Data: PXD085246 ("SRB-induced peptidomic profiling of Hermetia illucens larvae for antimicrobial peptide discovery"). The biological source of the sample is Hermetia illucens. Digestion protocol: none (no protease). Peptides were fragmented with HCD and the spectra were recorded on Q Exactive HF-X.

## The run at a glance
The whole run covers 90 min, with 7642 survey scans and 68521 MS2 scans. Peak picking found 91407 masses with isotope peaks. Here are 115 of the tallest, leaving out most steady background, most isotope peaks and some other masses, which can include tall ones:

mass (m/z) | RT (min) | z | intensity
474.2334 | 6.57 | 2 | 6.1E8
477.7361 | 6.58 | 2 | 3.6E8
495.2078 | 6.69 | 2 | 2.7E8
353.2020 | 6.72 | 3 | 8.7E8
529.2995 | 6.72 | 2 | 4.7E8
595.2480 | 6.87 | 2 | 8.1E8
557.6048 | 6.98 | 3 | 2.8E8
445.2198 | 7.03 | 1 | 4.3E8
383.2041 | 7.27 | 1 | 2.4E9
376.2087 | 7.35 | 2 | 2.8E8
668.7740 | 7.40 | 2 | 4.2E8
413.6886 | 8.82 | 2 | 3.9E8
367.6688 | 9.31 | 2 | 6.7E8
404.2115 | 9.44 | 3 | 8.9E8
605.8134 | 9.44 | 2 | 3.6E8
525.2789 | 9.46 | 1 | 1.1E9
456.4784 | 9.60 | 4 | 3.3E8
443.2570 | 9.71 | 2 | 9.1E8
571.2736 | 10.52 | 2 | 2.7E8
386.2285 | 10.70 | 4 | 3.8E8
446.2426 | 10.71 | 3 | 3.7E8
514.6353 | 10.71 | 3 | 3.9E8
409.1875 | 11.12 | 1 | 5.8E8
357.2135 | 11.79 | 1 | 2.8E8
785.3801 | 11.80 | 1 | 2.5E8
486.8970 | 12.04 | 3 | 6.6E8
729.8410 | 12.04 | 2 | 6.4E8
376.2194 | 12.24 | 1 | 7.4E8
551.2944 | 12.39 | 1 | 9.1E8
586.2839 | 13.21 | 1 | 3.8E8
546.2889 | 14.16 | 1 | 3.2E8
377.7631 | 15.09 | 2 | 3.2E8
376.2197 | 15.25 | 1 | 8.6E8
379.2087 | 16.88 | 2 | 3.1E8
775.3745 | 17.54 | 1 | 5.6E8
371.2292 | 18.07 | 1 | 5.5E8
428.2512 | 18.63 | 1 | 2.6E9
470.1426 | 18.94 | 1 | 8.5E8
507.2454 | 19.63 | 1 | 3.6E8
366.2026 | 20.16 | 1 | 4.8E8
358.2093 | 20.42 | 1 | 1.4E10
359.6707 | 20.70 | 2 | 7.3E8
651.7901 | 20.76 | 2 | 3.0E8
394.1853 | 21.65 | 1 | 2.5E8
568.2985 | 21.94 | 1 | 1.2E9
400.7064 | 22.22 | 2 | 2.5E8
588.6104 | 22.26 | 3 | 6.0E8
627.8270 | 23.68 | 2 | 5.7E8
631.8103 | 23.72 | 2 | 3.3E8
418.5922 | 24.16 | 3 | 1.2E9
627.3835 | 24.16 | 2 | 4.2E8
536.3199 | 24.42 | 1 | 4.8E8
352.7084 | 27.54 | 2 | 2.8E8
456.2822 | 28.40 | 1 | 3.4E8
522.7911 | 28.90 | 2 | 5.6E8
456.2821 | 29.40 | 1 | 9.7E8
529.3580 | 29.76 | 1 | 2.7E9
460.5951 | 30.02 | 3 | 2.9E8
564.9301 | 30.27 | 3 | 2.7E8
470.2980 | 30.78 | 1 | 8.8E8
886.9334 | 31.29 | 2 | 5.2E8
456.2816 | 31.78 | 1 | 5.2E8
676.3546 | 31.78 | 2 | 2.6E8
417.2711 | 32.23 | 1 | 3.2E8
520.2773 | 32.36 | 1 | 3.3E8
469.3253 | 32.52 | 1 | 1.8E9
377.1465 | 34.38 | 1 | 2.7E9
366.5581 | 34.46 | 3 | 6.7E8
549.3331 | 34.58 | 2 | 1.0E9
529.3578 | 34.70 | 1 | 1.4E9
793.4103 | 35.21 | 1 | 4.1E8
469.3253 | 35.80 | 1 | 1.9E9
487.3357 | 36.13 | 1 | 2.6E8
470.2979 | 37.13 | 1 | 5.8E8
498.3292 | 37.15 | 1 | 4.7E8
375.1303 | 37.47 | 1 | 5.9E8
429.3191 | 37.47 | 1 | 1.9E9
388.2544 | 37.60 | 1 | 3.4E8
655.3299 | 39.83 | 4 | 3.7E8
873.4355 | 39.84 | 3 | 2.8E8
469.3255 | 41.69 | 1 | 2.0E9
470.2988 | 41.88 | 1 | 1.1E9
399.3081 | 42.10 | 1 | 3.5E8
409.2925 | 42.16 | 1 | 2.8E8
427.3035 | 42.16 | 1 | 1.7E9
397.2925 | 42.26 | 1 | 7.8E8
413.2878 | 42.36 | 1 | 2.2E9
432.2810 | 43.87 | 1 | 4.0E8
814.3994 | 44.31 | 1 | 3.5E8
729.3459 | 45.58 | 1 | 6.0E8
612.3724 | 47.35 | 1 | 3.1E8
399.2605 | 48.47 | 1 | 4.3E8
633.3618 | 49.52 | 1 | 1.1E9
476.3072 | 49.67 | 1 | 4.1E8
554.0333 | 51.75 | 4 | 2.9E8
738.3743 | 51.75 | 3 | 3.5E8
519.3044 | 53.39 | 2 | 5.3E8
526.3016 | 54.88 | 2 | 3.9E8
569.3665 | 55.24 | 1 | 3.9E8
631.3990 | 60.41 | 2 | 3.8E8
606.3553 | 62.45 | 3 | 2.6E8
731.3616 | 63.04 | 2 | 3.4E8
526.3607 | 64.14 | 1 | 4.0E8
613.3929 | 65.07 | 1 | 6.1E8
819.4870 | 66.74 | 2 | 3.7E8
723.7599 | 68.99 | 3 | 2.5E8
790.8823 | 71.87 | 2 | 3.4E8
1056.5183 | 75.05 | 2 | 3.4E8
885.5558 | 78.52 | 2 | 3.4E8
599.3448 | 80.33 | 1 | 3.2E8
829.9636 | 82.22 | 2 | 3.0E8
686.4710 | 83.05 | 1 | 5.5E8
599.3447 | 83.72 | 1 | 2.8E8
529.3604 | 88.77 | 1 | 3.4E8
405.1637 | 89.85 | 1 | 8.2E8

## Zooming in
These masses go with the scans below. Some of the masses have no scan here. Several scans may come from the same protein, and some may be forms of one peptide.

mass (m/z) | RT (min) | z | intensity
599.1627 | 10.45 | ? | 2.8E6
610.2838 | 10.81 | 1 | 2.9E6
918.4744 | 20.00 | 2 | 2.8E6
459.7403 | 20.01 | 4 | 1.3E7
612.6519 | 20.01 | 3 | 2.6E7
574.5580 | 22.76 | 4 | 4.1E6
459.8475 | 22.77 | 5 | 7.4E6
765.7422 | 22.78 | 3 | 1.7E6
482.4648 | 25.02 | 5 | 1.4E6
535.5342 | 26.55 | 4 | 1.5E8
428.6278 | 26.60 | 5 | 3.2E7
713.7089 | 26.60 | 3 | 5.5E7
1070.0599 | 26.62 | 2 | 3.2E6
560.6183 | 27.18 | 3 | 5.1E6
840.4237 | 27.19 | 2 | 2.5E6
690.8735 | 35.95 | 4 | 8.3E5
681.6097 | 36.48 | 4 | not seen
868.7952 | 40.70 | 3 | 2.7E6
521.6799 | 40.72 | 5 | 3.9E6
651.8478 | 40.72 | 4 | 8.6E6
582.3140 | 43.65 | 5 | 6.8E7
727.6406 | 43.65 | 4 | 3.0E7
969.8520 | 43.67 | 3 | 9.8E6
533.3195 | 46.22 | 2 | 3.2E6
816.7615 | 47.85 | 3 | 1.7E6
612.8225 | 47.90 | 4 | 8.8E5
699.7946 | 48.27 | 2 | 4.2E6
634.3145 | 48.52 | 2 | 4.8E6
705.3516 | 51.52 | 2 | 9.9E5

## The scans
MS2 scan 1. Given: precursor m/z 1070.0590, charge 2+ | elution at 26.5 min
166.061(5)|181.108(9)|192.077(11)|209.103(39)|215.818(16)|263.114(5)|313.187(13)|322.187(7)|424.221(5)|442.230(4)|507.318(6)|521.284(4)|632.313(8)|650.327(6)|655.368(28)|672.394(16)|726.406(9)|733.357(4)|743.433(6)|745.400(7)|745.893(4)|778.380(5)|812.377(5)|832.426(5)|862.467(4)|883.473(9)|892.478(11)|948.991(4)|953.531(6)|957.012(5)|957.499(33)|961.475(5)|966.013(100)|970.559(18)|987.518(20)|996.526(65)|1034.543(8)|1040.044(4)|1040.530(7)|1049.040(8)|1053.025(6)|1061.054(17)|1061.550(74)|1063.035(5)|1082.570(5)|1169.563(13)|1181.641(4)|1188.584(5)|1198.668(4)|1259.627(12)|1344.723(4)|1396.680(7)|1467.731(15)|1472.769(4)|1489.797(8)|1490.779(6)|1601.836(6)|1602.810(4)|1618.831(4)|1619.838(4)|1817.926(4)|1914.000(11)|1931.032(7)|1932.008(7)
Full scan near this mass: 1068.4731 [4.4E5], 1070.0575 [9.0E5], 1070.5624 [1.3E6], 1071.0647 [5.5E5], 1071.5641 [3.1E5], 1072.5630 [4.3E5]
Annotated peaks: 322.187 y2; 672.394 y5; 743.433 y6; 970.559 y8; 1198.668 y10; 1489.797 y12; 745.400 y12 2+; 1618.831 y13; 1931.032 y16; 966.013 y16 2+; 1034.543 y17 2+; 209.103 b2; 521.284 b5; 650.327 b6; 778.380 b7; 1040.530 b9; 1169.563 b10; 1396.680 b12; 1467.731 b13; 1817.926 b16; 987.518 b17 2+; 655.368 y5-NH3; 726.406 y6-NH3; 953.531 y8-NH3; 1082.570 y9-NH3; 1181.641 y10-NH3; 1344.723 y11-NH3; 1472.769 y12-NH3; 1914.000 y16-NH3; 957.012 y16-H2O 2+; 957.499 y16-NH3 2+; 632.313 b6-H2O; 181.108 a2; 1061.054 prec-H2O 2+; 1061.550 prec-NH3 2+; 313.187 internal PSK; 442.230 internal PSKE; 507.318 internal PPRR; 733.357 internal PSKEQY; 1619.838 y13 13C
Plausible peptides:
- AHPSKEQYVEQVAPPRRF (0.99)

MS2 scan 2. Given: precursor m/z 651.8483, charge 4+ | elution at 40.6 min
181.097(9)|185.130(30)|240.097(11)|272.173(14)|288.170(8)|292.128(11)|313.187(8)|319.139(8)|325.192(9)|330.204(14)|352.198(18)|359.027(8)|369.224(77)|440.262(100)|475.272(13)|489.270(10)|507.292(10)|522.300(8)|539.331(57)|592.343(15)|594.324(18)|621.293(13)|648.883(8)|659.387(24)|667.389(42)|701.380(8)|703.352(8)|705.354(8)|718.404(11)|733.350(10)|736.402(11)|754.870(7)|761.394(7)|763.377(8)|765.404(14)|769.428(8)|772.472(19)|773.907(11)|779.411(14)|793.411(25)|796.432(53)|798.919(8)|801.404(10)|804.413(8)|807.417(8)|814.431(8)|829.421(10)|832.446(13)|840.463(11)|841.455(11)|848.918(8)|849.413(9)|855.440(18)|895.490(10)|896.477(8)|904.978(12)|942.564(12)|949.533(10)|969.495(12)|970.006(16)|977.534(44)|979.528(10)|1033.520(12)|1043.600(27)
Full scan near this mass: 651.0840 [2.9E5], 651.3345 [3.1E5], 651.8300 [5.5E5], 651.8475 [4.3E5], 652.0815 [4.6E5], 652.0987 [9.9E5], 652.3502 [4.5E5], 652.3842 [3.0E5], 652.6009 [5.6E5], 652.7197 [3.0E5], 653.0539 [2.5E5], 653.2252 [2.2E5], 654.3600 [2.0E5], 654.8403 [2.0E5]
Annotated peaks: 272.173 y2; 369.224 y3; 440.262 y4; 539.331 y5; 667.389 y6; 796.432 y7; 895.490 y8; 814.431 y14 2+; 807.417 y20 3+; 185.130 b2; 769.428 b6; 840.463 b7; 977.534 b8; 489.270 b8 2+; 773.907 b13 2+; 855.440 b14 2+; 904.978 b15 2+; 969.495 b16 2+; 1033.520 b17 2+; 352.198 y3-NH3; 522.300 y5-NH3; 779.411 y7-NH3; 701.380 b12-NH3 2+; 765.404 b13-NH3 2+; 896.477 b15-NH3 2+; 949.533 a8; 292.128 internal QY; 313.187 internal PSK; 733.350 internal PSKEQY
Plausible peptides:
- AIEWIRAHPSKEQYVEQVAPPR (0.99)

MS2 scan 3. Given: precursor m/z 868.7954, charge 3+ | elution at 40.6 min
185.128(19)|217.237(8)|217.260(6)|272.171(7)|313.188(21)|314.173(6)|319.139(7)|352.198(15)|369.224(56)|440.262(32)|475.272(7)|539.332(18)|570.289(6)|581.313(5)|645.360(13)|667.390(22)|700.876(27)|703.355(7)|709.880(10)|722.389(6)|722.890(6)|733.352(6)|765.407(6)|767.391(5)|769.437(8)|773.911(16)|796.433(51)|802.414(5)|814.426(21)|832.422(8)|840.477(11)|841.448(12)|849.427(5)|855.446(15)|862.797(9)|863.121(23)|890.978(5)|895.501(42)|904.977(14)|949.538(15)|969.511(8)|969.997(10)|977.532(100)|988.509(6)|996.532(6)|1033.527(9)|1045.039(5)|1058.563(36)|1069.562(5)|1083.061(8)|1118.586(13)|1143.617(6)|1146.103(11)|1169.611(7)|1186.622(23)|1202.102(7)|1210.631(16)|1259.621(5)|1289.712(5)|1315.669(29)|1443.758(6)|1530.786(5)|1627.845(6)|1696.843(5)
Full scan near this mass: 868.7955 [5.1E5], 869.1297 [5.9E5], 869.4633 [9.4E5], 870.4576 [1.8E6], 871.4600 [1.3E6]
Same neutral mass as scan 2, in a different charge state and at about the same time. Recurring here: scan 2's y2, y3, y4, y5, y6, y7, y8 and y14 2+.
Annotated peaks: 272.171 y2; 369.224 y3; 440.262 y4; 539.332 y5; 667.390 y6; 796.433 y7; 895.501 y8; 1058.563 y9; 1186.622 y10; 1315.669 y11; 1443.758 y12; 722.389 y12 2+; 1530.786 y13; 1627.845 y14; 814.426 y14 2+; 996.532 y17 2+; 1146.103 y19 2+; 1210.631 y20 2+; 185.128 b2; 314.173 b3; 769.437 b6; 840.477 b7; 977.532 b8; 581.313 b10 2+; 1289.712 b11; 645.360 b11 2+; 709.880 b12 2+; 773.911 b13 2+; 855.446 b14 2+; 904.977 b15 2+; 1033.527 b17 2+; 1083.061 b18 2+; 1118.586 b19 2+; 352.198 y3-NH3; 1143.617 b10-H2O; 700.876 b12-H2O 2+; 949.538 a8; 862.797 prec-H2O 3+; 863.121 prec-NH3 3+; 313.188 internal PSK; 570.289 internal PSKEQ; 733.352 internal PSKEQY; 722.890 y12 2+ 13C
Plausible peptides:
- AIEWIRAHPSKEQYVEQVAPPR (0.99)

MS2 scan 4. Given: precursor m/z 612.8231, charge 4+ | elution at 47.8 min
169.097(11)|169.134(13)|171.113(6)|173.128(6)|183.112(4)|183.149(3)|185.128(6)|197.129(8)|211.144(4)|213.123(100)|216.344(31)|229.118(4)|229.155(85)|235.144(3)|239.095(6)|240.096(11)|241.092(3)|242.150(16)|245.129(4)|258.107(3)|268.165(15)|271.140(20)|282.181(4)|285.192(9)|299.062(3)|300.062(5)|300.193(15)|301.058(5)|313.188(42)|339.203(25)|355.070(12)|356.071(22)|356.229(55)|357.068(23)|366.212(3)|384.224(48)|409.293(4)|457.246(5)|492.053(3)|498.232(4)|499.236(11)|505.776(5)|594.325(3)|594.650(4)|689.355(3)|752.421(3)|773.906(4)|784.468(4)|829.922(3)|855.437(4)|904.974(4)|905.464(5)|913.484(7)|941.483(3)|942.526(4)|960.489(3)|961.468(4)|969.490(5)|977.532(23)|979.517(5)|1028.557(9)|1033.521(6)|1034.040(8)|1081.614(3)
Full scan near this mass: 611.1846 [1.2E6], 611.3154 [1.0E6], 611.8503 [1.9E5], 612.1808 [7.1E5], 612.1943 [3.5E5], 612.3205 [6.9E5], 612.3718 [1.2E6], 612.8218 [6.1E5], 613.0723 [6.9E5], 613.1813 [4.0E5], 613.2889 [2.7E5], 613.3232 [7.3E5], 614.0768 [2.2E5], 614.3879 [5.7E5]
Against scan 2, this peptide measures about 156.10 Da lighter. Shared peaks include that scan's b2, b8, b13 2+, b14 2+, b15 2+, b16 2+ and b17 2+. Moved by the same mass: that scan's y3 to 213.123 (y2 here).
Annotated peaks: 213.123 y2; 185.128 b2; 977.532 b8; 773.906 b13 2+; 855.437 b14 2+; 904.974 b15 2+; 969.490 b16 2+; 1033.521 b17 2+; 689.355 b17 3+; 752.421 b6-NH3; 960.489 b8-NH3; 268.165 internal VAP; 313.188 internal PSK
Plausible peptides:
- AIEWIRAHPSKEQYVEQVAPP (0.90)

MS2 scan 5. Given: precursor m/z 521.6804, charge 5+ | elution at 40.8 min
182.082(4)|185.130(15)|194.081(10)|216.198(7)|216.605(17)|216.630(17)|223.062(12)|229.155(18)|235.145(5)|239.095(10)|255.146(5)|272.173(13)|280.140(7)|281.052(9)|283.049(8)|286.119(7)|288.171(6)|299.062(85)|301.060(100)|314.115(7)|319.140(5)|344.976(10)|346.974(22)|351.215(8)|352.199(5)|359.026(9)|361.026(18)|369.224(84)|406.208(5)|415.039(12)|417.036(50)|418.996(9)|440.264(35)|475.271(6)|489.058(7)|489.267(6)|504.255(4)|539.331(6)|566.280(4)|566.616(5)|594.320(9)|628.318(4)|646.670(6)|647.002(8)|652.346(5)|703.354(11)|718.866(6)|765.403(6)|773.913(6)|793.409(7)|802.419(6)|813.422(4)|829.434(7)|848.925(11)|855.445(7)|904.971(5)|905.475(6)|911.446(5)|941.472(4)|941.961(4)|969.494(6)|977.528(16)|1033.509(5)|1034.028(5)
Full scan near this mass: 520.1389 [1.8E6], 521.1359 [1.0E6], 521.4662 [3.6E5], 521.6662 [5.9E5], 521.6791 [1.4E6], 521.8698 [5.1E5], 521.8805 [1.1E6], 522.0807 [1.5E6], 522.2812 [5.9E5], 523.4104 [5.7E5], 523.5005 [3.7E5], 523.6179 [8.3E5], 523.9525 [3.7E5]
Same neutral mass as scan 3, in a different charge state and at about the same time. The peaks in common include that scan's b13 2+, b14 2+, b15 2+, b17 2+, y2, y3, y4 and y5.
Annotated peaks: 272.173 y2; 369.224 y3; 440.264 y4; 539.331 y5; 185.130 b2; 977.528 b8; 489.267 b8 2+; 773.913 b13 2+; 855.445 b14 2+; 904.971 b15 2+; 969.494 b16 2+; 646.670 b16 3+; 1033.509 b17 2+; 255.146 y2-NH3; 351.215 y3-H2O; 352.199 y3-NH3; 765.403 b13-NH3 2+; 647.002 b16 3+ 13C; 905.475 b15 2+ 13C
Plausible peptides:
- AIEWIRAHPSKEQYVEQVAPPR (0.90)

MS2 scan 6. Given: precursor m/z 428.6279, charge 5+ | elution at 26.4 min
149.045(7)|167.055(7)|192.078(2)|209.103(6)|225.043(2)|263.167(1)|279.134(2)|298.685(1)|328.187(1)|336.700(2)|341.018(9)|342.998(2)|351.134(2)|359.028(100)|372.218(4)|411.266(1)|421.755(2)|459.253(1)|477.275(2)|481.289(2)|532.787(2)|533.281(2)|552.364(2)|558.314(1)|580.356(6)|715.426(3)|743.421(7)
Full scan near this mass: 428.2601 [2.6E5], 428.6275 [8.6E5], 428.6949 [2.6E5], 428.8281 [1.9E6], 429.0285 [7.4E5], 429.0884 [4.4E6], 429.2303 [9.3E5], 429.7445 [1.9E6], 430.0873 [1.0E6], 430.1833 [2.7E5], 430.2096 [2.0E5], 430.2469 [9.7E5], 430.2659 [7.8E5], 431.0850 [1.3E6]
Annotated peaks: 336.700 y5 2+; 743.421 y6; 372.218 y6 2+; 421.755 y7 2+; 209.103 b2; 558.314 y4-NH3; 328.187 y5-NH3 2+; 477.275 y8-NH3 2+
Plausible peptides:
- AHPSKEQYVEQVAPPRRF (0.60)

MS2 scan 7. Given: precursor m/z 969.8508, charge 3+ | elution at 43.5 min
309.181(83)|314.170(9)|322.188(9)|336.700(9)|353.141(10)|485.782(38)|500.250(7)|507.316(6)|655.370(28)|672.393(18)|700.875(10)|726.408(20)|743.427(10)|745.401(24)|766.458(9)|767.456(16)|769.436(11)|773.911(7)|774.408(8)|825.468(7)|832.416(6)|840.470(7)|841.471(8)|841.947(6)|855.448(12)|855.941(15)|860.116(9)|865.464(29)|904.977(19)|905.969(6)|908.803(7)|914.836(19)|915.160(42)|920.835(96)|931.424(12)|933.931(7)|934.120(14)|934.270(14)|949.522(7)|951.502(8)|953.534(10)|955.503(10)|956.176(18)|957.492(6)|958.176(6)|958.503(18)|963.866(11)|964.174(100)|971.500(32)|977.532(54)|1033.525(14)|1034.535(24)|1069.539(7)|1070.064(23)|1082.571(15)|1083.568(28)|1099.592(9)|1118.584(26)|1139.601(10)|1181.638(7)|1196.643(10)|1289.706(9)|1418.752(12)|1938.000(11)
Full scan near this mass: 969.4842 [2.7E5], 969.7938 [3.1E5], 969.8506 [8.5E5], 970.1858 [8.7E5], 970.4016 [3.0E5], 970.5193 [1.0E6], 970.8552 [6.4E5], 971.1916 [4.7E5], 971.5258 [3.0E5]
Compared with scan 5, this peptide measures about 303.16 Da heavier. Recurring here: scan 5's b8, b13 2+, b14 2+, b15 2+ and b17 2+. Shifted by that mass: that scan's y3 to 672.393 (y5 here), y4 to 743.427 (y6 here).
Annotated peaks: 322.188 y2; 672.393 y5; 336.700 y5 2+; 743.427 y6; 485.782 y8 2+; 1099.592 y9; 745.401 y12 2+; 1034.535 y17 2+; 1070.064 y18 2+; 314.170 b3; 500.250 b4; 769.436 b6; 840.470 b7; 977.532 b8; 1289.706 b11; 1418.752 b12; 773.911 b13 2+; 855.448 b14 2+; 904.977 b15 2+; 1938.000 b16; 1033.525 b17 2+; 1118.584 b19 2+; 655.370 y5-NH3; 726.408 y6-NH3; 825.468 y7-NH3; 953.534 y8-NH3; 1082.571 y9-NH3; 1181.638 y10-NH3; 865.464 y14-NH3 2+; 957.492 y16-NH3 2+; 1139.601 y19-NH3 2+; 700.875 b12-H2O 2+; 964.174 prec-NH3 3+; 507.316 internal PPRR; 774.408 b13 2+ 13C
Plausible peptides:
- AIEWIRAHPSKEQYVEQVAPPRRF (0.99)

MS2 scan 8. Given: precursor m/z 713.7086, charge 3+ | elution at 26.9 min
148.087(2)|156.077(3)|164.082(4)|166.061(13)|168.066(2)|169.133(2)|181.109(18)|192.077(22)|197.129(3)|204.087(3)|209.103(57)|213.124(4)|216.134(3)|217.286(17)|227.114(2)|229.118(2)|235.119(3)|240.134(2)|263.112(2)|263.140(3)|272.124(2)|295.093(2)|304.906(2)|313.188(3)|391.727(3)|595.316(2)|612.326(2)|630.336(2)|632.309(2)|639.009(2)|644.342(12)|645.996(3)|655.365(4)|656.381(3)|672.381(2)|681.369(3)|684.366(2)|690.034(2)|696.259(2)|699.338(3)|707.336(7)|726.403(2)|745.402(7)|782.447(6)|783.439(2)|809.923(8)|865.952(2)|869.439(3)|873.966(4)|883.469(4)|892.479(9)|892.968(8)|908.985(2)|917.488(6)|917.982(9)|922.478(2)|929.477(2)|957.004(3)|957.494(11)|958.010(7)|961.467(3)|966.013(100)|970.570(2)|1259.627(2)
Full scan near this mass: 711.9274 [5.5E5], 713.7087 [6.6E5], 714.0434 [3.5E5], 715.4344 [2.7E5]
The same neutral mass as scan 1, in a different charge state and at about the same time. The peaks in common include scan 1's b2, y8, y12 2+ and y16 2+.
Annotated peaks: 970.570 y8; 681.369 y11 2+; 745.402 y12 2+; 809.923 y13 2+; 873.966 y14 2+; 917.488 y15 2+; 966.013 y16 2+; 644.342 y16 3+; 690.034 y17 3+; 209.103 b2; 655.365 y5-NH3; 726.403 y6-NH3; 908.985 y15-NH3 2+; 957.004 y16-H2O 2+; 957.494 y16-NH3 2+; 632.309 b6-H2O; 181.109 a2; 216.134 internal SK; 229.118 internal VE; 235.119 internal HP; 263.140 internal YV; 313.188 internal PSK; 917.982 y15 2+ 13C
Plausible peptides:
- AHPSKEQYVEQVAPPRRF (0.90)

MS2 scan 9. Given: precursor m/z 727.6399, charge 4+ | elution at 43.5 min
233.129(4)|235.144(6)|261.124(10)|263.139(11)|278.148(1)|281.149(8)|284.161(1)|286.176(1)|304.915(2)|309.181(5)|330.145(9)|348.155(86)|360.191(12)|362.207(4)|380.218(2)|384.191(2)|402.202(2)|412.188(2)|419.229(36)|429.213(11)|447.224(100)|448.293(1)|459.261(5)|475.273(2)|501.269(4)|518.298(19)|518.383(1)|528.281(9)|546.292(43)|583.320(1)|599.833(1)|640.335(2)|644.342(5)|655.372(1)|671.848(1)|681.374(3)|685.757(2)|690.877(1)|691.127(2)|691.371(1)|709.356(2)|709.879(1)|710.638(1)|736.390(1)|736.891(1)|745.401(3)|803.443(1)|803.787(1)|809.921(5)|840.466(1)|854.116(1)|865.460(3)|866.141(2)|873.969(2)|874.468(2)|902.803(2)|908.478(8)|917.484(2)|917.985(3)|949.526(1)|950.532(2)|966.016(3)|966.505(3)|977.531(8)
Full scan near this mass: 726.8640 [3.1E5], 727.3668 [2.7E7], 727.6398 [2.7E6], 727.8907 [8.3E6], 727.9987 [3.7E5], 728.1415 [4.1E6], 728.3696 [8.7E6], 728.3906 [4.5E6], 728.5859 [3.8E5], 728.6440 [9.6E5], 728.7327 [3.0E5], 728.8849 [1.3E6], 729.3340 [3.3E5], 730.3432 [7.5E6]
The same neutral mass as scan 7, in a different charge state and at about the same time. Recurring here: scan 7's b7, b8 and y12 2+.
Annotated peaks: 599.833 y10 2+; 681.374 y11 2+; 745.401 y12 2+; 809.921 y13 2+; 873.969 y14 2+; 917.484 y15 2+; 966.016 y16 2+; 644.342 y16 3+; 803.443 y20 3+; 865.460 y21 3+; 908.478 y22 3+; 840.466 b7; 977.531 b8; 709.879 b12 2+; 655.372 y5-NH3; 736.390 y12-H2O 2+; 736.891 y12-NH3 2+; 286.176 a3; 874.468 y14 2+ 13C; 917.985 y15 2+ 13C
Plausible peptides:
- AIEWIRAHPSKEQYVEQVAPPRRF (0.90)

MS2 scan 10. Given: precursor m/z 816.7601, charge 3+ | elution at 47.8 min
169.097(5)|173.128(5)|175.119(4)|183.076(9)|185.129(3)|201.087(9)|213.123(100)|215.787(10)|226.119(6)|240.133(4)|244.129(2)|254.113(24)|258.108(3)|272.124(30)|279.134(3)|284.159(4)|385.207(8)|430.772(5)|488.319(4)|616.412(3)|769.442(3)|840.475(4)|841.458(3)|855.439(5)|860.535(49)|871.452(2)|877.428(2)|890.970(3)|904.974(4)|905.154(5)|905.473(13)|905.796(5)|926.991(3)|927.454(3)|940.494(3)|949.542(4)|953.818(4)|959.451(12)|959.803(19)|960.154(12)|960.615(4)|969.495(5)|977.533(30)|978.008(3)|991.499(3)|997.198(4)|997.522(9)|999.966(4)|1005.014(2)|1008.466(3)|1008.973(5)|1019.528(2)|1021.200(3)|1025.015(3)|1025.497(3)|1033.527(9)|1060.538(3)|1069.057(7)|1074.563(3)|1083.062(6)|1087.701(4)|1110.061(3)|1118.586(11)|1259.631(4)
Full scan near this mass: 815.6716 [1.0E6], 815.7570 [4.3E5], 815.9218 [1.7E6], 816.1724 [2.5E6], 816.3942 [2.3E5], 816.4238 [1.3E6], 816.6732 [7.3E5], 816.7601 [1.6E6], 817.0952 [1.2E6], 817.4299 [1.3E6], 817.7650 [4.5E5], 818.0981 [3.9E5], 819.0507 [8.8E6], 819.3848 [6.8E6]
The same neutral mass as scan 4, in a different charge state and at about the same time. Recurring here: that scan's b2, b8, b14 2+, b15 2+, b16 2+, b17 2+ and y2.
Annotated peaks: 213.123 y2; 284.159 y3; 185.129 b2; 769.442 b6; 840.475 b7; 977.533 b8; 855.439 b14 2+; 904.974 b15 2+; 969.495 b16 2+; 1033.527 b17 2+; 1083.062 b18 2+; 1118.586 b19 2+; 1025.015 b17-NH3 2+; 1110.061 b19-NH3 2+; 949.542 a8
Plausible peptides:
- AIEWIRAHPSKEQYVEQVAPP (0.99)

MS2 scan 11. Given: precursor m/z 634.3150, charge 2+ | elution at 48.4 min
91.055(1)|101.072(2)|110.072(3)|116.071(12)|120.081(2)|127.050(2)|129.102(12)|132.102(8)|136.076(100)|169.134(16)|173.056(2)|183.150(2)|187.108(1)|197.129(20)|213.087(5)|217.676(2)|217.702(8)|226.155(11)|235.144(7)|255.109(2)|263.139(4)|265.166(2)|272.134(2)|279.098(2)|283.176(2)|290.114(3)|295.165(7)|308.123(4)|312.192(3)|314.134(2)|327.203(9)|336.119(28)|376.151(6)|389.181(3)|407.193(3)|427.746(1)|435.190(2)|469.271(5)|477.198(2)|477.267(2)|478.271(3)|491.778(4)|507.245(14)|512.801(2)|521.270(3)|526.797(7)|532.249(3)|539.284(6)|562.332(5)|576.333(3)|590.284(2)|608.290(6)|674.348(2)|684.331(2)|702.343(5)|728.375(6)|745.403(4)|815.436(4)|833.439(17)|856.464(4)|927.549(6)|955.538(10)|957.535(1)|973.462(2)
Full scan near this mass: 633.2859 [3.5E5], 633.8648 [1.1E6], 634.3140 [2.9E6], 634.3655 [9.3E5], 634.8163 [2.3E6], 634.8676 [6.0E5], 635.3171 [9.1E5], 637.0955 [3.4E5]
Annotated peaks: 132.102 y1; 295.165 y2; 507.245 y4; 608.290 y5; 833.439 y7; 173.056 b2; 336.119 b3; 435.190 b4; 973.462 b9; 590.284 y5-H2O; 815.436 y7-H2O; 539.284 y9-H2O 2+; 308.123 a3; 407.193 a4; 169.134 internal VP-CO; 197.129 internal VP; 213.087 internal PD; 226.155 internal PK; 235.144 internal YV-CO; 263.139 internal YV; 279.098 internal DY; 314.134 internal TPD; 327.203 internal PKT; 376.151 internal PDY; 477.198 internal TPDY; 702.343 internal PKTPDY; 136.076 imm(Y)
Plausible peptides:
- GDYVPKTPDYI (0.99)

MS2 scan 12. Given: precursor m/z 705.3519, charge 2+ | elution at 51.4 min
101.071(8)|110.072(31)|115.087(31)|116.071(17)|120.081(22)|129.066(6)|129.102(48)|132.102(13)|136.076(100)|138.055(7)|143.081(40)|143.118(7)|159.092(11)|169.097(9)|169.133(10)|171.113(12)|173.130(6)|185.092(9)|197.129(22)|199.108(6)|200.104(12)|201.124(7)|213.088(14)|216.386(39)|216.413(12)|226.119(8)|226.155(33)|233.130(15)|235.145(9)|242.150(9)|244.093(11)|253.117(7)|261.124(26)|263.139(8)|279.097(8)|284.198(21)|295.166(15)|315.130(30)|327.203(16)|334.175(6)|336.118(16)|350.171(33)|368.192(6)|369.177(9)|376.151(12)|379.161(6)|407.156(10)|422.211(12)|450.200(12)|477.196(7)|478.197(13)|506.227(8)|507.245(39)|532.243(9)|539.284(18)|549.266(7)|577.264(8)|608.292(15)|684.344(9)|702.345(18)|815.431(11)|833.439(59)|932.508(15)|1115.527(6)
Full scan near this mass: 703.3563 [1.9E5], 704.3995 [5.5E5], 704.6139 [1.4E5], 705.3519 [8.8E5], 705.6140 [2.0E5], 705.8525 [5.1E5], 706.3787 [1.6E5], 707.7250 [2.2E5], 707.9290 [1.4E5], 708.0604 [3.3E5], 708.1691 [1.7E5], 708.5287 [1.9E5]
Compared with scan 11, this peptide measures about 142.07 Da heavier. Shared peaks include that scan's y1, y2, y4, y5 and y7. Moved by the same mass: that scan's b2 to 315.130 (b4 here), b3 to 478.197 (b5 here), b4 to 577.264 (b6 here), b9 to 1115.527 (b11 here).
Annotated peaks: 132.102 y1; 295.166 y2; 507.245 y4; 608.292 y5; 833.439 y7; 932.508 y8; 143.081 b2; 200.104 b3; 315.130 b4; 478.197 b5; 577.264 b6; 1115.527 b11; 815.431 y7-H2O; 539.284 y9-H2O 2+; 549.266 b11-H2O 2+; 115.087 a2; 450.200 a5; 101.071 internal AG-CO; 129.066 internal AG; 169.133 internal VP-CO; 171.113 internal TP-CO; 185.092 internal PD-CO; 197.129 internal VP; 199.108 internal TP; 213.088 internal PD; 226.155 internal PK; 235.145 internal YV-CO; 244.093 internal AGD; 263.139 internal YV; 279.097 internal DY; 327.203 internal PKT; 336.118 internal GDY; 376.151 internal PDY; 407.156 internal AGDY; 477.196 internal TPDY; 702.345 internal PKTPDY; 136.076 imm(Y)
Plausible peptides:
- AAGDYVPKTPDYI (0.99)

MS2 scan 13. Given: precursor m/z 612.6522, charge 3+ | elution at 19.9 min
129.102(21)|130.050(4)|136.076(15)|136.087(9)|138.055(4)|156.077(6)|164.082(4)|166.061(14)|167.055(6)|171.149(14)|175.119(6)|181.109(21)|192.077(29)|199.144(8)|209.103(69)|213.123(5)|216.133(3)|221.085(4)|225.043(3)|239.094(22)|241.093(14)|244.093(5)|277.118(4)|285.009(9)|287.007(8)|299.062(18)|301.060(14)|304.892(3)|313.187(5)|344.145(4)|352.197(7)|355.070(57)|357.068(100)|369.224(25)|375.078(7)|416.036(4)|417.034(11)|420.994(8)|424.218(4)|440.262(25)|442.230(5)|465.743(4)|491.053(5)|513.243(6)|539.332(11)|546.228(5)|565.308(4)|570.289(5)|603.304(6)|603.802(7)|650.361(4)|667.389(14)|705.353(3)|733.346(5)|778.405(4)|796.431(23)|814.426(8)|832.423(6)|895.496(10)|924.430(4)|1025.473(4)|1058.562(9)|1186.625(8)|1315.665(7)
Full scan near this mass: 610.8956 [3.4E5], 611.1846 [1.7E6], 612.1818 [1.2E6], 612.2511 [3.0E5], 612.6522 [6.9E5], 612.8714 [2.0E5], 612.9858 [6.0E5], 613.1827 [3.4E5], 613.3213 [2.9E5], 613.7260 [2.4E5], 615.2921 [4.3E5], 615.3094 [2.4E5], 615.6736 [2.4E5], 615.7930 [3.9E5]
Compared with scan 1, this peptide measures about 303.17 Da lighter. Recurring here: that scan's b2. Moved by the same mass: scan 1's y5 to 369.224 (y3 here), y6 to 440.262 (y4 here), y8 to 667.389 (y6 here), y10 to 895.496 (y8 here), y12 to 1186.625 (y10 here).
Annotated peaks: 175.119 y1; 369.224 y3; 440.262 y4; 539.332 y5; 667.389 y6; 796.431 y7; 895.496 y8; 1058.562 y9; 1186.625 y10; 1315.665 y11; 814.426 y14 2+; 209.103 b2; 352.197 y3-NH3; 650.361 y6-NH3; 181.109 a2; 313.187 internal PSK; 442.230 internal PSKE; 570.289 internal PSKEQ; 733.346 internal PSKEQY; 136.076 imm(Y)
Plausible peptides:
- AHPSKEQYVEQVAPPR (0.99)

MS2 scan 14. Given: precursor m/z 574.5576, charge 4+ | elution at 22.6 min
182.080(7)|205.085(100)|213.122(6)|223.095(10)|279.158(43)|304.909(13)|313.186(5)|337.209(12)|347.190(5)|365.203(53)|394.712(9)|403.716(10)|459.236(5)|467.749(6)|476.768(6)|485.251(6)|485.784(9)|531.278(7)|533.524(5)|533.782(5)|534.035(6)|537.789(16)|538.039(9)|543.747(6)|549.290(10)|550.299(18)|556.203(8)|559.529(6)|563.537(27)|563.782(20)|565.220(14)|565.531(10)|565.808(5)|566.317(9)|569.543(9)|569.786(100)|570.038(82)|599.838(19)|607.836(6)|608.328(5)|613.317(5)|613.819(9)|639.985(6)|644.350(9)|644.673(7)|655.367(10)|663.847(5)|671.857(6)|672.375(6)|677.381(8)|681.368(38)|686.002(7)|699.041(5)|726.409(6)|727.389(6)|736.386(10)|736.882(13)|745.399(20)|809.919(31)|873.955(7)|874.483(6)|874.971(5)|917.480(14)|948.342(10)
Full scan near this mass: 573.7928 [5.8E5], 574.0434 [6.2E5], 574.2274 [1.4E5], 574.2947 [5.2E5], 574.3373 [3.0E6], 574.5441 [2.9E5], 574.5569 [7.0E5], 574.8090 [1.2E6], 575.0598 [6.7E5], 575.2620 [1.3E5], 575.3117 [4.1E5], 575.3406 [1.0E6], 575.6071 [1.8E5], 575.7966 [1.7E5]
Relative to scan 8, this peptide measures about 156.10 Da heavier. The peaks in common include scan 8's y11 2+, y12 2+, y13 2+, y14 2+, y15 2+ and y16 3+. Moved by the same mass: scan 8's b2 to 365.203 (b3 here).
Annotated peaks: 485.784 y8 2+; 550.299 y9 2+; 599.838 y10 2+; 681.368 y11 2+; 745.399 y12 2+; 809.919 y13 2+; 873.955 y14 2+; 917.480 y15 2+; 644.350 y16 3+; 365.203 b3; 549.290 b5; 677.381 b6; 403.716 b7 2+; 467.749 b8 2+; 485.251 b12 3+; 655.367 y5-NH3; 726.409 y6-NH3; 736.386 y12-H2O 2+; 736.882 y12-NH3 2+; 347.190 b3-H2O; 531.278 b5-H2O; 394.712 b7-H2O 2+; 459.236 b8-NH3 2+; 337.209 a3; 313.186 internal PSK
Plausible peptides:
- RAHPSKEQYVEQVAPPRRF (0.99)

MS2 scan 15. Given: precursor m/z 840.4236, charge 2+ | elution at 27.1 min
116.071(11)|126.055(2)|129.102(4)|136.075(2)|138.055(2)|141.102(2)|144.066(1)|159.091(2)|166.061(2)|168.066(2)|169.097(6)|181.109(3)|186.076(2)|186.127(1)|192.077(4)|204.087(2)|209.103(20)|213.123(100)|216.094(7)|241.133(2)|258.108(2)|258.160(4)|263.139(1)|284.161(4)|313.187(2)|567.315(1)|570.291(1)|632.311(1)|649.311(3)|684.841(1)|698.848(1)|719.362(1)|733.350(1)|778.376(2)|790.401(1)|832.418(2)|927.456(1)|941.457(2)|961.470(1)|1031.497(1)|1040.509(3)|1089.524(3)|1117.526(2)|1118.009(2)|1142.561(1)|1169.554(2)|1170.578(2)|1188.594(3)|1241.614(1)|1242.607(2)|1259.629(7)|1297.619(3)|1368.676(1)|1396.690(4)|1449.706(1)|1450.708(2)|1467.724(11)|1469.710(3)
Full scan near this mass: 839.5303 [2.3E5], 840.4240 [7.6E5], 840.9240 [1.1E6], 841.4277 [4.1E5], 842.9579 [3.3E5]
Against scan 13, this peptide measures about 156.10 Da lighter. The peaks in common include scan 13's b2. Moved by the same mass: that scan's y3 to 213.123 (y2 here), y4 to 284.161 (y3 here).
Annotated peaks: 116.071 y1; 213.123 y2; 284.161 y3; 209.103 b2; 778.376 b7; 941.457 b8; 1040.509 b9; 1169.554 b10; 1297.619 b11; 649.311 b11 2+; 1396.690 b12; 698.848 b12 2+; 1467.724 b13; 632.311 b6-H2O; 1449.706 b13-H2O; 1450.708 b13-NH3; 181.109 a2; 141.102 internal AP-CO; 169.097 internal AP; 258.108 internal EQ; 263.139 internal YV; 313.187 internal PSK; 570.291 internal PSKEQ; 733.350 internal PSKEQY; 136.075 imm(Y)
Plausible peptides:
- AHPSKEQYVEQVAPP (0.99)

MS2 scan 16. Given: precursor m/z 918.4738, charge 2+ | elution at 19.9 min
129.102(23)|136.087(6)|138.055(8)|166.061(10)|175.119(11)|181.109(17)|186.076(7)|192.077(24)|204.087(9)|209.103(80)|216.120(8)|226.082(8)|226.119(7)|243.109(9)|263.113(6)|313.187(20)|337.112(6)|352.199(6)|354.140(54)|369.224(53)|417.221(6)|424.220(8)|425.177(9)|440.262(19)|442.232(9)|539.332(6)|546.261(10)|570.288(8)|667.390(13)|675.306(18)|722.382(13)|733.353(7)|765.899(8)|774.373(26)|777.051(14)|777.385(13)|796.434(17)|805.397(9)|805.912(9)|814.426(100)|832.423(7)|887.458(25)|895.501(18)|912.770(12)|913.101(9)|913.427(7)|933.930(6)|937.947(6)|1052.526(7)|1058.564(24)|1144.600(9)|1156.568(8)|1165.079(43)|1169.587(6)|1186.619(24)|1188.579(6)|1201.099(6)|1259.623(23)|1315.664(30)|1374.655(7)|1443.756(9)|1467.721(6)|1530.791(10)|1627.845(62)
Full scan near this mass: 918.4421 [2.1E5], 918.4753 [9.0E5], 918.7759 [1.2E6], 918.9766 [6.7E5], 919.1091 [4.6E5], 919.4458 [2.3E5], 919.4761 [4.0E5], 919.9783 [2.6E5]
Same neutral mass as scan 13, at another charge and at about the same time. Shared peaks include that scan's y5, y6, y7, y8, y9, y10, y11 and y14 2+.
Annotated peaks: 175.119 y1; 369.224 y3; 440.262 y4; 539.332 y5; 667.390 y6; 796.434 y7; 895.501 y8; 1058.564 y9; 1186.619 y10; 1315.664 y11; 1443.756 y12; 722.382 y12 2+; 1530.791 y13; 765.899 y13 2+; 1627.845 y14; 814.426 y14 2+; 209.103 b2; 1467.721 b13; 352.199 y3-NH3; 1169.587 y10-NH3; 805.912 y14-NH3 2+; 774.373 b14-NH3 2+; 181.109 a2; 313.187 internal PSK; 442.232 internal PSKE; 570.288 internal PSKEQ; 733.353 internal PSKEQY
Plausible peptides:
- AHPSKEQYVEQVAPPR (0.99)

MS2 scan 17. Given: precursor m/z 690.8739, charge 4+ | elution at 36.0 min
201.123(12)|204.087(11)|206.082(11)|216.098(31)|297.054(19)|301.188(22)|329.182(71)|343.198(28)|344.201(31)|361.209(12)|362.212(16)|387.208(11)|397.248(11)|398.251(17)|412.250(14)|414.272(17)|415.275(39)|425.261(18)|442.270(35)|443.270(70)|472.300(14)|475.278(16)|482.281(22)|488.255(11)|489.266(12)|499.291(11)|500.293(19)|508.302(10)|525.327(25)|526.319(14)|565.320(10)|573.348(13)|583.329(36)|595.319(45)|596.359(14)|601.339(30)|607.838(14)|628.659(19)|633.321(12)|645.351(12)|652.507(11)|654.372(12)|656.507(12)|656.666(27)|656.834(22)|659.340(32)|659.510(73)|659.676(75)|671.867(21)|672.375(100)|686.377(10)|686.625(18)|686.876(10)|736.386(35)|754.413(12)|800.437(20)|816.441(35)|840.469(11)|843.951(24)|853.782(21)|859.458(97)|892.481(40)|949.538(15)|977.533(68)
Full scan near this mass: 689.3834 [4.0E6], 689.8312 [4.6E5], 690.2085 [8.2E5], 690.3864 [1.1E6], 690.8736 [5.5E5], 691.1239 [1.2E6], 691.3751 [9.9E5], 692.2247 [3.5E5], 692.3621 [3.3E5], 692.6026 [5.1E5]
Compared with scan 9, the neutral mass is about 147.06 Da lighter. The peaks in common include that scan's b7 and b8. Shifted by that mass, divided by the ion's charge: that scan's y11 2+ to 607.838 (y10 2+ here), y12 2+ to 671.867 (y11 2+ here), y13 2+ to 736.386 (y12 2+ here), y14 2+ to 800.437 (y13 2+ here), y15 2+ to 843.951 (y14 2+ here).
Annotated peaks: 525.327 y4; 596.359 y5; 412.250 y7 2+; 607.838 y10 2+; 671.867 y11 2+; 736.386 y12 2+; 800.437 y13 2+; 843.951 y14 2+; 892.481 y15 2+; 595.319 y15 3+; 754.413 y19 3+; 816.441 y20 3+; 859.458 y21 3+; 840.469 b7; 977.533 b8; 489.266 b8 2+; 645.351 b11 2+; 508.302 y4-NH3; 949.538 a8; 686.377 prec-H2O 4+; 686.625 prec-NH3 4+; 686.876 prec-NH3 4+ 13C
Plausible peptides:
- AIEWIRAHPSKEQYVEQVAPPRR (0.99)

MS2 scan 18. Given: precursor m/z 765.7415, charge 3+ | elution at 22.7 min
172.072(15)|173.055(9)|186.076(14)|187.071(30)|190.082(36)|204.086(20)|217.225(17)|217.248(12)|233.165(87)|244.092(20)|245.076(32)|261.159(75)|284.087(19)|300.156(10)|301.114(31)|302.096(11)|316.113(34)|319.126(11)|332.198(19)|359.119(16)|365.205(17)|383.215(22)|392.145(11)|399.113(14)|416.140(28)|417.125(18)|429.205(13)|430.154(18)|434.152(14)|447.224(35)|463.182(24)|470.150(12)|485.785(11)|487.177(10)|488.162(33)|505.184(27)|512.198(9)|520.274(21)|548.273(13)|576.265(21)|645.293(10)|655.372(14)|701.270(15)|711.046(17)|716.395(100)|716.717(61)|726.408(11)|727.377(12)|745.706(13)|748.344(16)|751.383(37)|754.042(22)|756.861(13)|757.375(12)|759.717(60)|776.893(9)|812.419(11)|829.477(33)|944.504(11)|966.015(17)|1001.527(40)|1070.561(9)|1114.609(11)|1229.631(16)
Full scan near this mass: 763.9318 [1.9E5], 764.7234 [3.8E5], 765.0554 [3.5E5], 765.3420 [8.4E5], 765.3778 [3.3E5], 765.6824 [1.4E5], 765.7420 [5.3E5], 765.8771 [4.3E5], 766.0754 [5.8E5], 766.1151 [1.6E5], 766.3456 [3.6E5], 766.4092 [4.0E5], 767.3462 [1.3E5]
Relative to scan 7, this peptide measures about 612.33 Da lighter. Recurring here: that scan's y8 2+. Shifted by that mass, divided by the ion's charge: that scan's b8 to 365.205 (b3 here), b19 2+ to 812.419 (b14 2+ here).
Annotated peaks: 485.785 y8 2+; 966.015 y16 2+; 365.205 b3; 776.893 b13 2+; 812.419 b14 2+; 655.372 y5-NH3; 726.408 y6-NH3
Plausible peptides:
- RAHPSKEQYVEQVAPPRRF (0.60)

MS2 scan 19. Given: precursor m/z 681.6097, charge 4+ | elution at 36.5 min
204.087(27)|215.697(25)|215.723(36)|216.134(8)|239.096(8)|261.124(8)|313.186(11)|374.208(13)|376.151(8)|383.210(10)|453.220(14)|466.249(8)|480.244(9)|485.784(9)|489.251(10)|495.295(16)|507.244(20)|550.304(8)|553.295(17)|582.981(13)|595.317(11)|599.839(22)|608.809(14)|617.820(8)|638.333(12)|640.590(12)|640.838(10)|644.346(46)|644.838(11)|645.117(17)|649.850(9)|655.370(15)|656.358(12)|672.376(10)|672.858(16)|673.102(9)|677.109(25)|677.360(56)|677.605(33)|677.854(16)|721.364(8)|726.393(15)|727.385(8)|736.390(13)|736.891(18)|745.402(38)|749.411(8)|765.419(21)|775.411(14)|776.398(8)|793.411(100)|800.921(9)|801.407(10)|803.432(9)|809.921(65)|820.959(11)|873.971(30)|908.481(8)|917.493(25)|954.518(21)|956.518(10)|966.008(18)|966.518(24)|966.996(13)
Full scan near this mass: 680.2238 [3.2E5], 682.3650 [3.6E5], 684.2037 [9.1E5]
Compared with scan 9, the neutral mass is about 184.12 Da lighter. Shared peaks include scan 9's y10 2+, y12 2+, y13 2+, y14 2+, y15 2+, y16 2+, y16 3+ and y20 3+. Shifted by that mass, divided by the ion's charge: that scan's b7 to 656.358 (b5 here), b8 to 793.411 (b6 here), b12 2+ to 617.820 (b10 2+ here).
Annotated peaks: 485.784 y8 2+; 550.304 y9 2+; 599.839 y10 2+; 745.402 y12 2+; 809.921 y13 2+; 873.971 y14 2+; 582.981 y14 3+; 917.493 y15 2+; 966.008 y16 2+; 644.346 y16 3+; 803.432 y20 3+; 656.358 b5; 793.411 b6; 489.251 b8 2+; 553.295 b9 2+; 617.820 b10 2+; 801.407 b20 3+; 655.370 y5-NH3; 726.393 y6-NH3; 672.376 y11-H2O 2+; 672.858 y11-NH3 2+; 736.390 y12-H2O 2+; 736.891 y12-NH3 2+; 800.921 y13-H2O 2+; 908.481 y15-H2O 2+; 638.333 b5-H2O; 775.411 b6-H2O; 776.398 b6-NH3; 480.244 b8-H2O 2+; 608.809 b10-H2O 2+; 765.419 a6; 677.109 prec-H2O 4+; 677.360 prec-NH3 4+; 216.134 internal SK; 313.186 internal PSK; 677.605 prec-NH3 4+ 13C; 677.854 prec-NH3 4+ 13C2; 966.518 y16 2+ 13C
Plausible peptides:
- EWIRAHPSKEQYVEQVAPPRRF (0.99)

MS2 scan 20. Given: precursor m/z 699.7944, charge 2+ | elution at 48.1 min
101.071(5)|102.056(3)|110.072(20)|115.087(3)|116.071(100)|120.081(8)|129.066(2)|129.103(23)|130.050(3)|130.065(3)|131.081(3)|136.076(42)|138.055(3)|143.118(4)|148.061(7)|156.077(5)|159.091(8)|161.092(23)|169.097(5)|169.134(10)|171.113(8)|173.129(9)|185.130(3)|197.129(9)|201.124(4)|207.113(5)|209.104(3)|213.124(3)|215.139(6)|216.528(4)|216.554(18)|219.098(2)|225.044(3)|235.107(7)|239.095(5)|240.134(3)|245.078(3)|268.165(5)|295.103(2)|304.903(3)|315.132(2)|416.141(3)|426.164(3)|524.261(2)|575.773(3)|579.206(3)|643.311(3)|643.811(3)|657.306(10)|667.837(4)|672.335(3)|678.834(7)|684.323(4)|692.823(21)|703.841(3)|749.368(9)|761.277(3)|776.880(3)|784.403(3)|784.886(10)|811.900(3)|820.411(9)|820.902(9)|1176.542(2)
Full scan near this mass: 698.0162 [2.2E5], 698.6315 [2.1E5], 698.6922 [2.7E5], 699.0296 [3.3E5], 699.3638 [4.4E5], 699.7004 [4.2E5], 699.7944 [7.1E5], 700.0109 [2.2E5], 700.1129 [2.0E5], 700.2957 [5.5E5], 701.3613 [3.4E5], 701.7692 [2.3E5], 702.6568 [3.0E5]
Annotated peaks: 116.071 y1; 215.139 y2; 245.078 b2; 416.141 b4; 579.206 b5; 197.129 y2-H2O; 761.277 b7-NH3; 315.132 internal AAGD; 101.071 imm(Q); 102.056 imm(E); 136.076 imm(Y)
Plausible peptides:
- DENGYQAAGDYVP (0.90)

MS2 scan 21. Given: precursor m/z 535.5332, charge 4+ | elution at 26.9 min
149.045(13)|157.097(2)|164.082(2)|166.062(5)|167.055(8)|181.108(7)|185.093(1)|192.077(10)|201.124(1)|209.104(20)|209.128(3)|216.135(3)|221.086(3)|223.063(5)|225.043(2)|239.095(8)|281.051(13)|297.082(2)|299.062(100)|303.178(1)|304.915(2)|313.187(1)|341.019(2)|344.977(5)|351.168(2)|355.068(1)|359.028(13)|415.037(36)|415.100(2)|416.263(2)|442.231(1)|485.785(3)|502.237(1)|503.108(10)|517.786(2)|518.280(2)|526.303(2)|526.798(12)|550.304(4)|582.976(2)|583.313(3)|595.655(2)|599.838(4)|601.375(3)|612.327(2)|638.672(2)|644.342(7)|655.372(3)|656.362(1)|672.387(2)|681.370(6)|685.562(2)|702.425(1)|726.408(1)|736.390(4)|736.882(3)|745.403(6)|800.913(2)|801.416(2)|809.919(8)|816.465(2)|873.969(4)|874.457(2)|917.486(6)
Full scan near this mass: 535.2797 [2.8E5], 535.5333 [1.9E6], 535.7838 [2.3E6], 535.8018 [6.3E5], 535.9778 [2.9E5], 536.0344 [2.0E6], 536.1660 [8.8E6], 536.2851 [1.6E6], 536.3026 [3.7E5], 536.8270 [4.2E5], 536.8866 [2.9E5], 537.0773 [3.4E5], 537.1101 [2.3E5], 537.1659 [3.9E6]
Same neutral mass as scan 1, at another charge and at about the same time. Recurring here: scan 1's b2, y5 and y12 2+.
Annotated peaks: 672.387 y5; 485.785 y8 2+; 550.304 y9 2+; 599.838 y10 2+; 681.370 y11 2+; 745.403 y12 2+; 809.919 y13 2+; 873.969 y14 2+; 582.976 y14 3+; 917.486 y15 2+; 644.342 y16 3+; 209.104 b2; 655.372 y5-NH3; 726.408 y6-NH3; 736.390 y12-H2O 2+; 736.882 y12-NH3 2+; 800.913 y13-H2O 2+; 801.416 y13-NH3 2+; 181.108 a2; 313.187 internal PSK; 442.231 internal PSKE; 583.313 y14 3+ 13C
Plausible peptides:
- AHPSKEQYVEQVAPPRRF (0.99)

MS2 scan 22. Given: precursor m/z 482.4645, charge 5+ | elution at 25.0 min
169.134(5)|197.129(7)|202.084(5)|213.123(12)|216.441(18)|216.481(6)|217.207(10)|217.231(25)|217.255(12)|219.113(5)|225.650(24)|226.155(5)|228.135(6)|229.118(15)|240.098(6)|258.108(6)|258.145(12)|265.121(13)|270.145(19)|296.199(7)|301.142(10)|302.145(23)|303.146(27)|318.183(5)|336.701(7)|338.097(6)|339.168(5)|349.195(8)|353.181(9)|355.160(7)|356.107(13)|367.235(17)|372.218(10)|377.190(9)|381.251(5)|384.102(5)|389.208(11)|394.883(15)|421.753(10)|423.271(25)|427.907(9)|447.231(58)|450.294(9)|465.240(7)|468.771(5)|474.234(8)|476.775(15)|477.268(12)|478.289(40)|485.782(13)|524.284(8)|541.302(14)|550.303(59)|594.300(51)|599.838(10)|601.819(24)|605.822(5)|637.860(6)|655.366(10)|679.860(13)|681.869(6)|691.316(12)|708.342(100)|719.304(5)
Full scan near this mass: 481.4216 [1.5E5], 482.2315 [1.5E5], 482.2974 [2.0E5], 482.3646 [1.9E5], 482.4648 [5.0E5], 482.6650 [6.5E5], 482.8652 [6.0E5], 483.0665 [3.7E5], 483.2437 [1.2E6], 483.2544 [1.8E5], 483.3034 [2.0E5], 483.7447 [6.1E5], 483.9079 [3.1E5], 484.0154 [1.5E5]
Compared with scan 14, this peptide measures about 113.08 Da heavier. Recurring here: scan 14's y8 2+, y9 2+ and y10 2+. Shifted by that mass, divided by the ion's charge: scan 14's b3 to 478.289 (b4 here), b8 2+ to 524.284 (b9 2+ here).
Annotated peaks: 336.701 y5 2+; 372.218 y6 2+; 421.753 y7 2+; 485.782 y8 2+; 550.303 y9 2+; 599.838 y10 2+; 478.289 b4; 524.284 b9 2+; 605.822 b10 2+; 477.268 y8-NH3 2+; 541.302 y9-H2O 2+; 450.294 a4
Plausible peptides:
- IRAHPSKEQYVEQVAPPRRF (0.90)

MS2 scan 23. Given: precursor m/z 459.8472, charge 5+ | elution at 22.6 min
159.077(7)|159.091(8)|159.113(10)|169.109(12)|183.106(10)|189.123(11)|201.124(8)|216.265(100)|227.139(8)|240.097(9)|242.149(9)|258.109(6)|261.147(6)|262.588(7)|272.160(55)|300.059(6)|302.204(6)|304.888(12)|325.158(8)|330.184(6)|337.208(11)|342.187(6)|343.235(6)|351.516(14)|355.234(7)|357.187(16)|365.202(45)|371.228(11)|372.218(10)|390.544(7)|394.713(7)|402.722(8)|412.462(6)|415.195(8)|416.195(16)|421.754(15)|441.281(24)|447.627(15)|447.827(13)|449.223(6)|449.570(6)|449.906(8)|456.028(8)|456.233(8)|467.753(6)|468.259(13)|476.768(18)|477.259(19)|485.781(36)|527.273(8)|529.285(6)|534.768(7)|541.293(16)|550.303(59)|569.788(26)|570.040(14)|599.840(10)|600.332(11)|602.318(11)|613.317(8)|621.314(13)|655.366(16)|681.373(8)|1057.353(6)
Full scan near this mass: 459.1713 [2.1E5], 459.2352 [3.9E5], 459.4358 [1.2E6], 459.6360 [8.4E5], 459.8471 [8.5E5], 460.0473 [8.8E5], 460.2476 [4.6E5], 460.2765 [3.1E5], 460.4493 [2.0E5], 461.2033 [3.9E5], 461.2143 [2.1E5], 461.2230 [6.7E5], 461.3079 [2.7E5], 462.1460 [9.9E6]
The same neutral mass as scan 14, at another charge and at about the same time. Recurring here: scan 14's b3, b8 2+, y8 2+, y9 2+, y10 2+ and y11 2+.
Annotated peaks: 372.218 y6 2+; 421.754 y7 2+; 485.781 y8 2+; 550.303 y9 2+; 599.840 y10 2+; 681.373 y11 2+; 365.202 b3; 183.106 b3 2+; 467.753 b8 2+; 655.366 y5-NH3; 541.293 y9-H2O 2+; 330.184 b6-H2O 2+; 394.713 b7-H2O 2+; 337.208 a3
Plausible peptides:
- RAHPSKEQYVEQVAPPRRF (0.90)

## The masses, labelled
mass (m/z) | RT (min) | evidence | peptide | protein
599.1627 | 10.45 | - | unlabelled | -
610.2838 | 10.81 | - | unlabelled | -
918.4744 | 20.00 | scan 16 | AHPSKEQYVEQVAPPR | Uncharacterized protein (A0A7R8YSD0)
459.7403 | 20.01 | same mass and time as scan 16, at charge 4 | AHPSKEQYVEQVAPPR | Uncharacterized protein (A0A7R8YSD0)
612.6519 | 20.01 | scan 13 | AHPSKEQYVEQVAPPR | Uncharacterized protein (A0A7R8YSD0)
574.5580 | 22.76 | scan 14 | RAHPSKEQYVEQVAPPRRF | Uncharacterized protein (A0A7R8YSD0)
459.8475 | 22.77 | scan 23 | RAHPSKEQYVEQVAPPRRF | Uncharacterized protein (A0A7R8YSD0)
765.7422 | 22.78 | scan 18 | RAHPSKEQYVEQVAPPRRF (uncertain) | Uncharacterized protein (A0A7R8YSD0), if the peptide is right
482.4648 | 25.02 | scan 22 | IRAHPSKEQYVEQVAPPRRF | Uncharacterized protein (A0A7R8YSD0)
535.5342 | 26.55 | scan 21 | AHPSKEQYVEQVAPPRRF | Uncharacterized protein (A0A7R8YSD0)
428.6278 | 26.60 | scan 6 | AHPSKEQYVEQVAPPRRF (uncertain) | Uncharacterized protein (A0A7R8YSD0), if the peptide is right
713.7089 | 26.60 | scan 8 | AHPSKEQYVEQVAPPRRF | Uncharacterized protein (A0A7R8YSD0)
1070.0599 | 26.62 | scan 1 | AHPSKEQYVEQVAPPRRF | Uncharacterized protein (A0A7R8YSD0)
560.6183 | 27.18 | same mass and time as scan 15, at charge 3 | AHPSKEQYVEQVAPP | Uncharacterized protein (A0A7R8YSD0)
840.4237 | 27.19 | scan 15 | AHPSKEQYVEQVAPP | Uncharacterized protein (A0A7R8YSD0)
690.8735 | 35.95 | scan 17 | AIEWIRAHPSKEQYVEQVAPPRR | Uncharacterized protein (A0A7R8YSD0)
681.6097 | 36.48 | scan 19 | EWIRAHPSKEQYVEQVAPPRRF | Uncharacterized protein (A0A7R8YSD0)
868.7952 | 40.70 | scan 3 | AIEWIRAHPSKEQYVEQVAPPR | Uncharacterized protein (A0A7R8YSD0)
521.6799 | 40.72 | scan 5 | AIEWIRAHPSKEQYVEQVAPPR | Uncharacterized protein (A0A7R8YSD0)
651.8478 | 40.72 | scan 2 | AIEWIRAHPSKEQYVEQVAPPR | Uncharacterized protein (A0A7R8YSD0)
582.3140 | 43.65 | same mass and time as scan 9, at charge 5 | AIEWIRAHPSKEQYVEQVAPPRRF | Uncharacterized protein (A0A7R8YSD0)
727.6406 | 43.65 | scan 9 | AIEWIRAHPSKEQYVEQVAPPRRF | Uncharacterized protein (A0A7R8YSD0)
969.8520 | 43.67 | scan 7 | AIEWIRAHPSKEQYVEQVAPPRRF | Uncharacterized protein (A0A7R8YSD0)
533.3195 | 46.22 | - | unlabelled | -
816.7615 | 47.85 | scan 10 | AIEWIRAHPSKEQYVEQVAPP | Uncharacterized protein (A0A7R8YSD0)
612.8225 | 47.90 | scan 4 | AIEWIRAHPSKEQYVEQVAPP | Uncharacterized protein (A0A7R8YSD0)
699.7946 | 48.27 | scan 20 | DENGYQAAGDYVP | Uncharacterized protein (A0A7R8YSD0)
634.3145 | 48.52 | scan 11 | GDYVPKTPDYI | Uncharacterized protein (A0A7R8YSD0)
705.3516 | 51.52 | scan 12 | AAGDYVPKTPDYI | Uncharacterized protein (A0A7R8YSD0)

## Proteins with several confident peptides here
- Scans 1, 2, 3, 4, 5, 7, 8, 9, 10, 11, 12, 13, 14, 15, 16, 17, 19, 20, 21, 22 and 23: 13 peptides of Uncharacterized protein (HERILL_LOCUS5475, A0A7R8YSD0). These scans cover residues 80-98 and 101-124 of its 124 residues. Scans 6 and 18 may belong here too.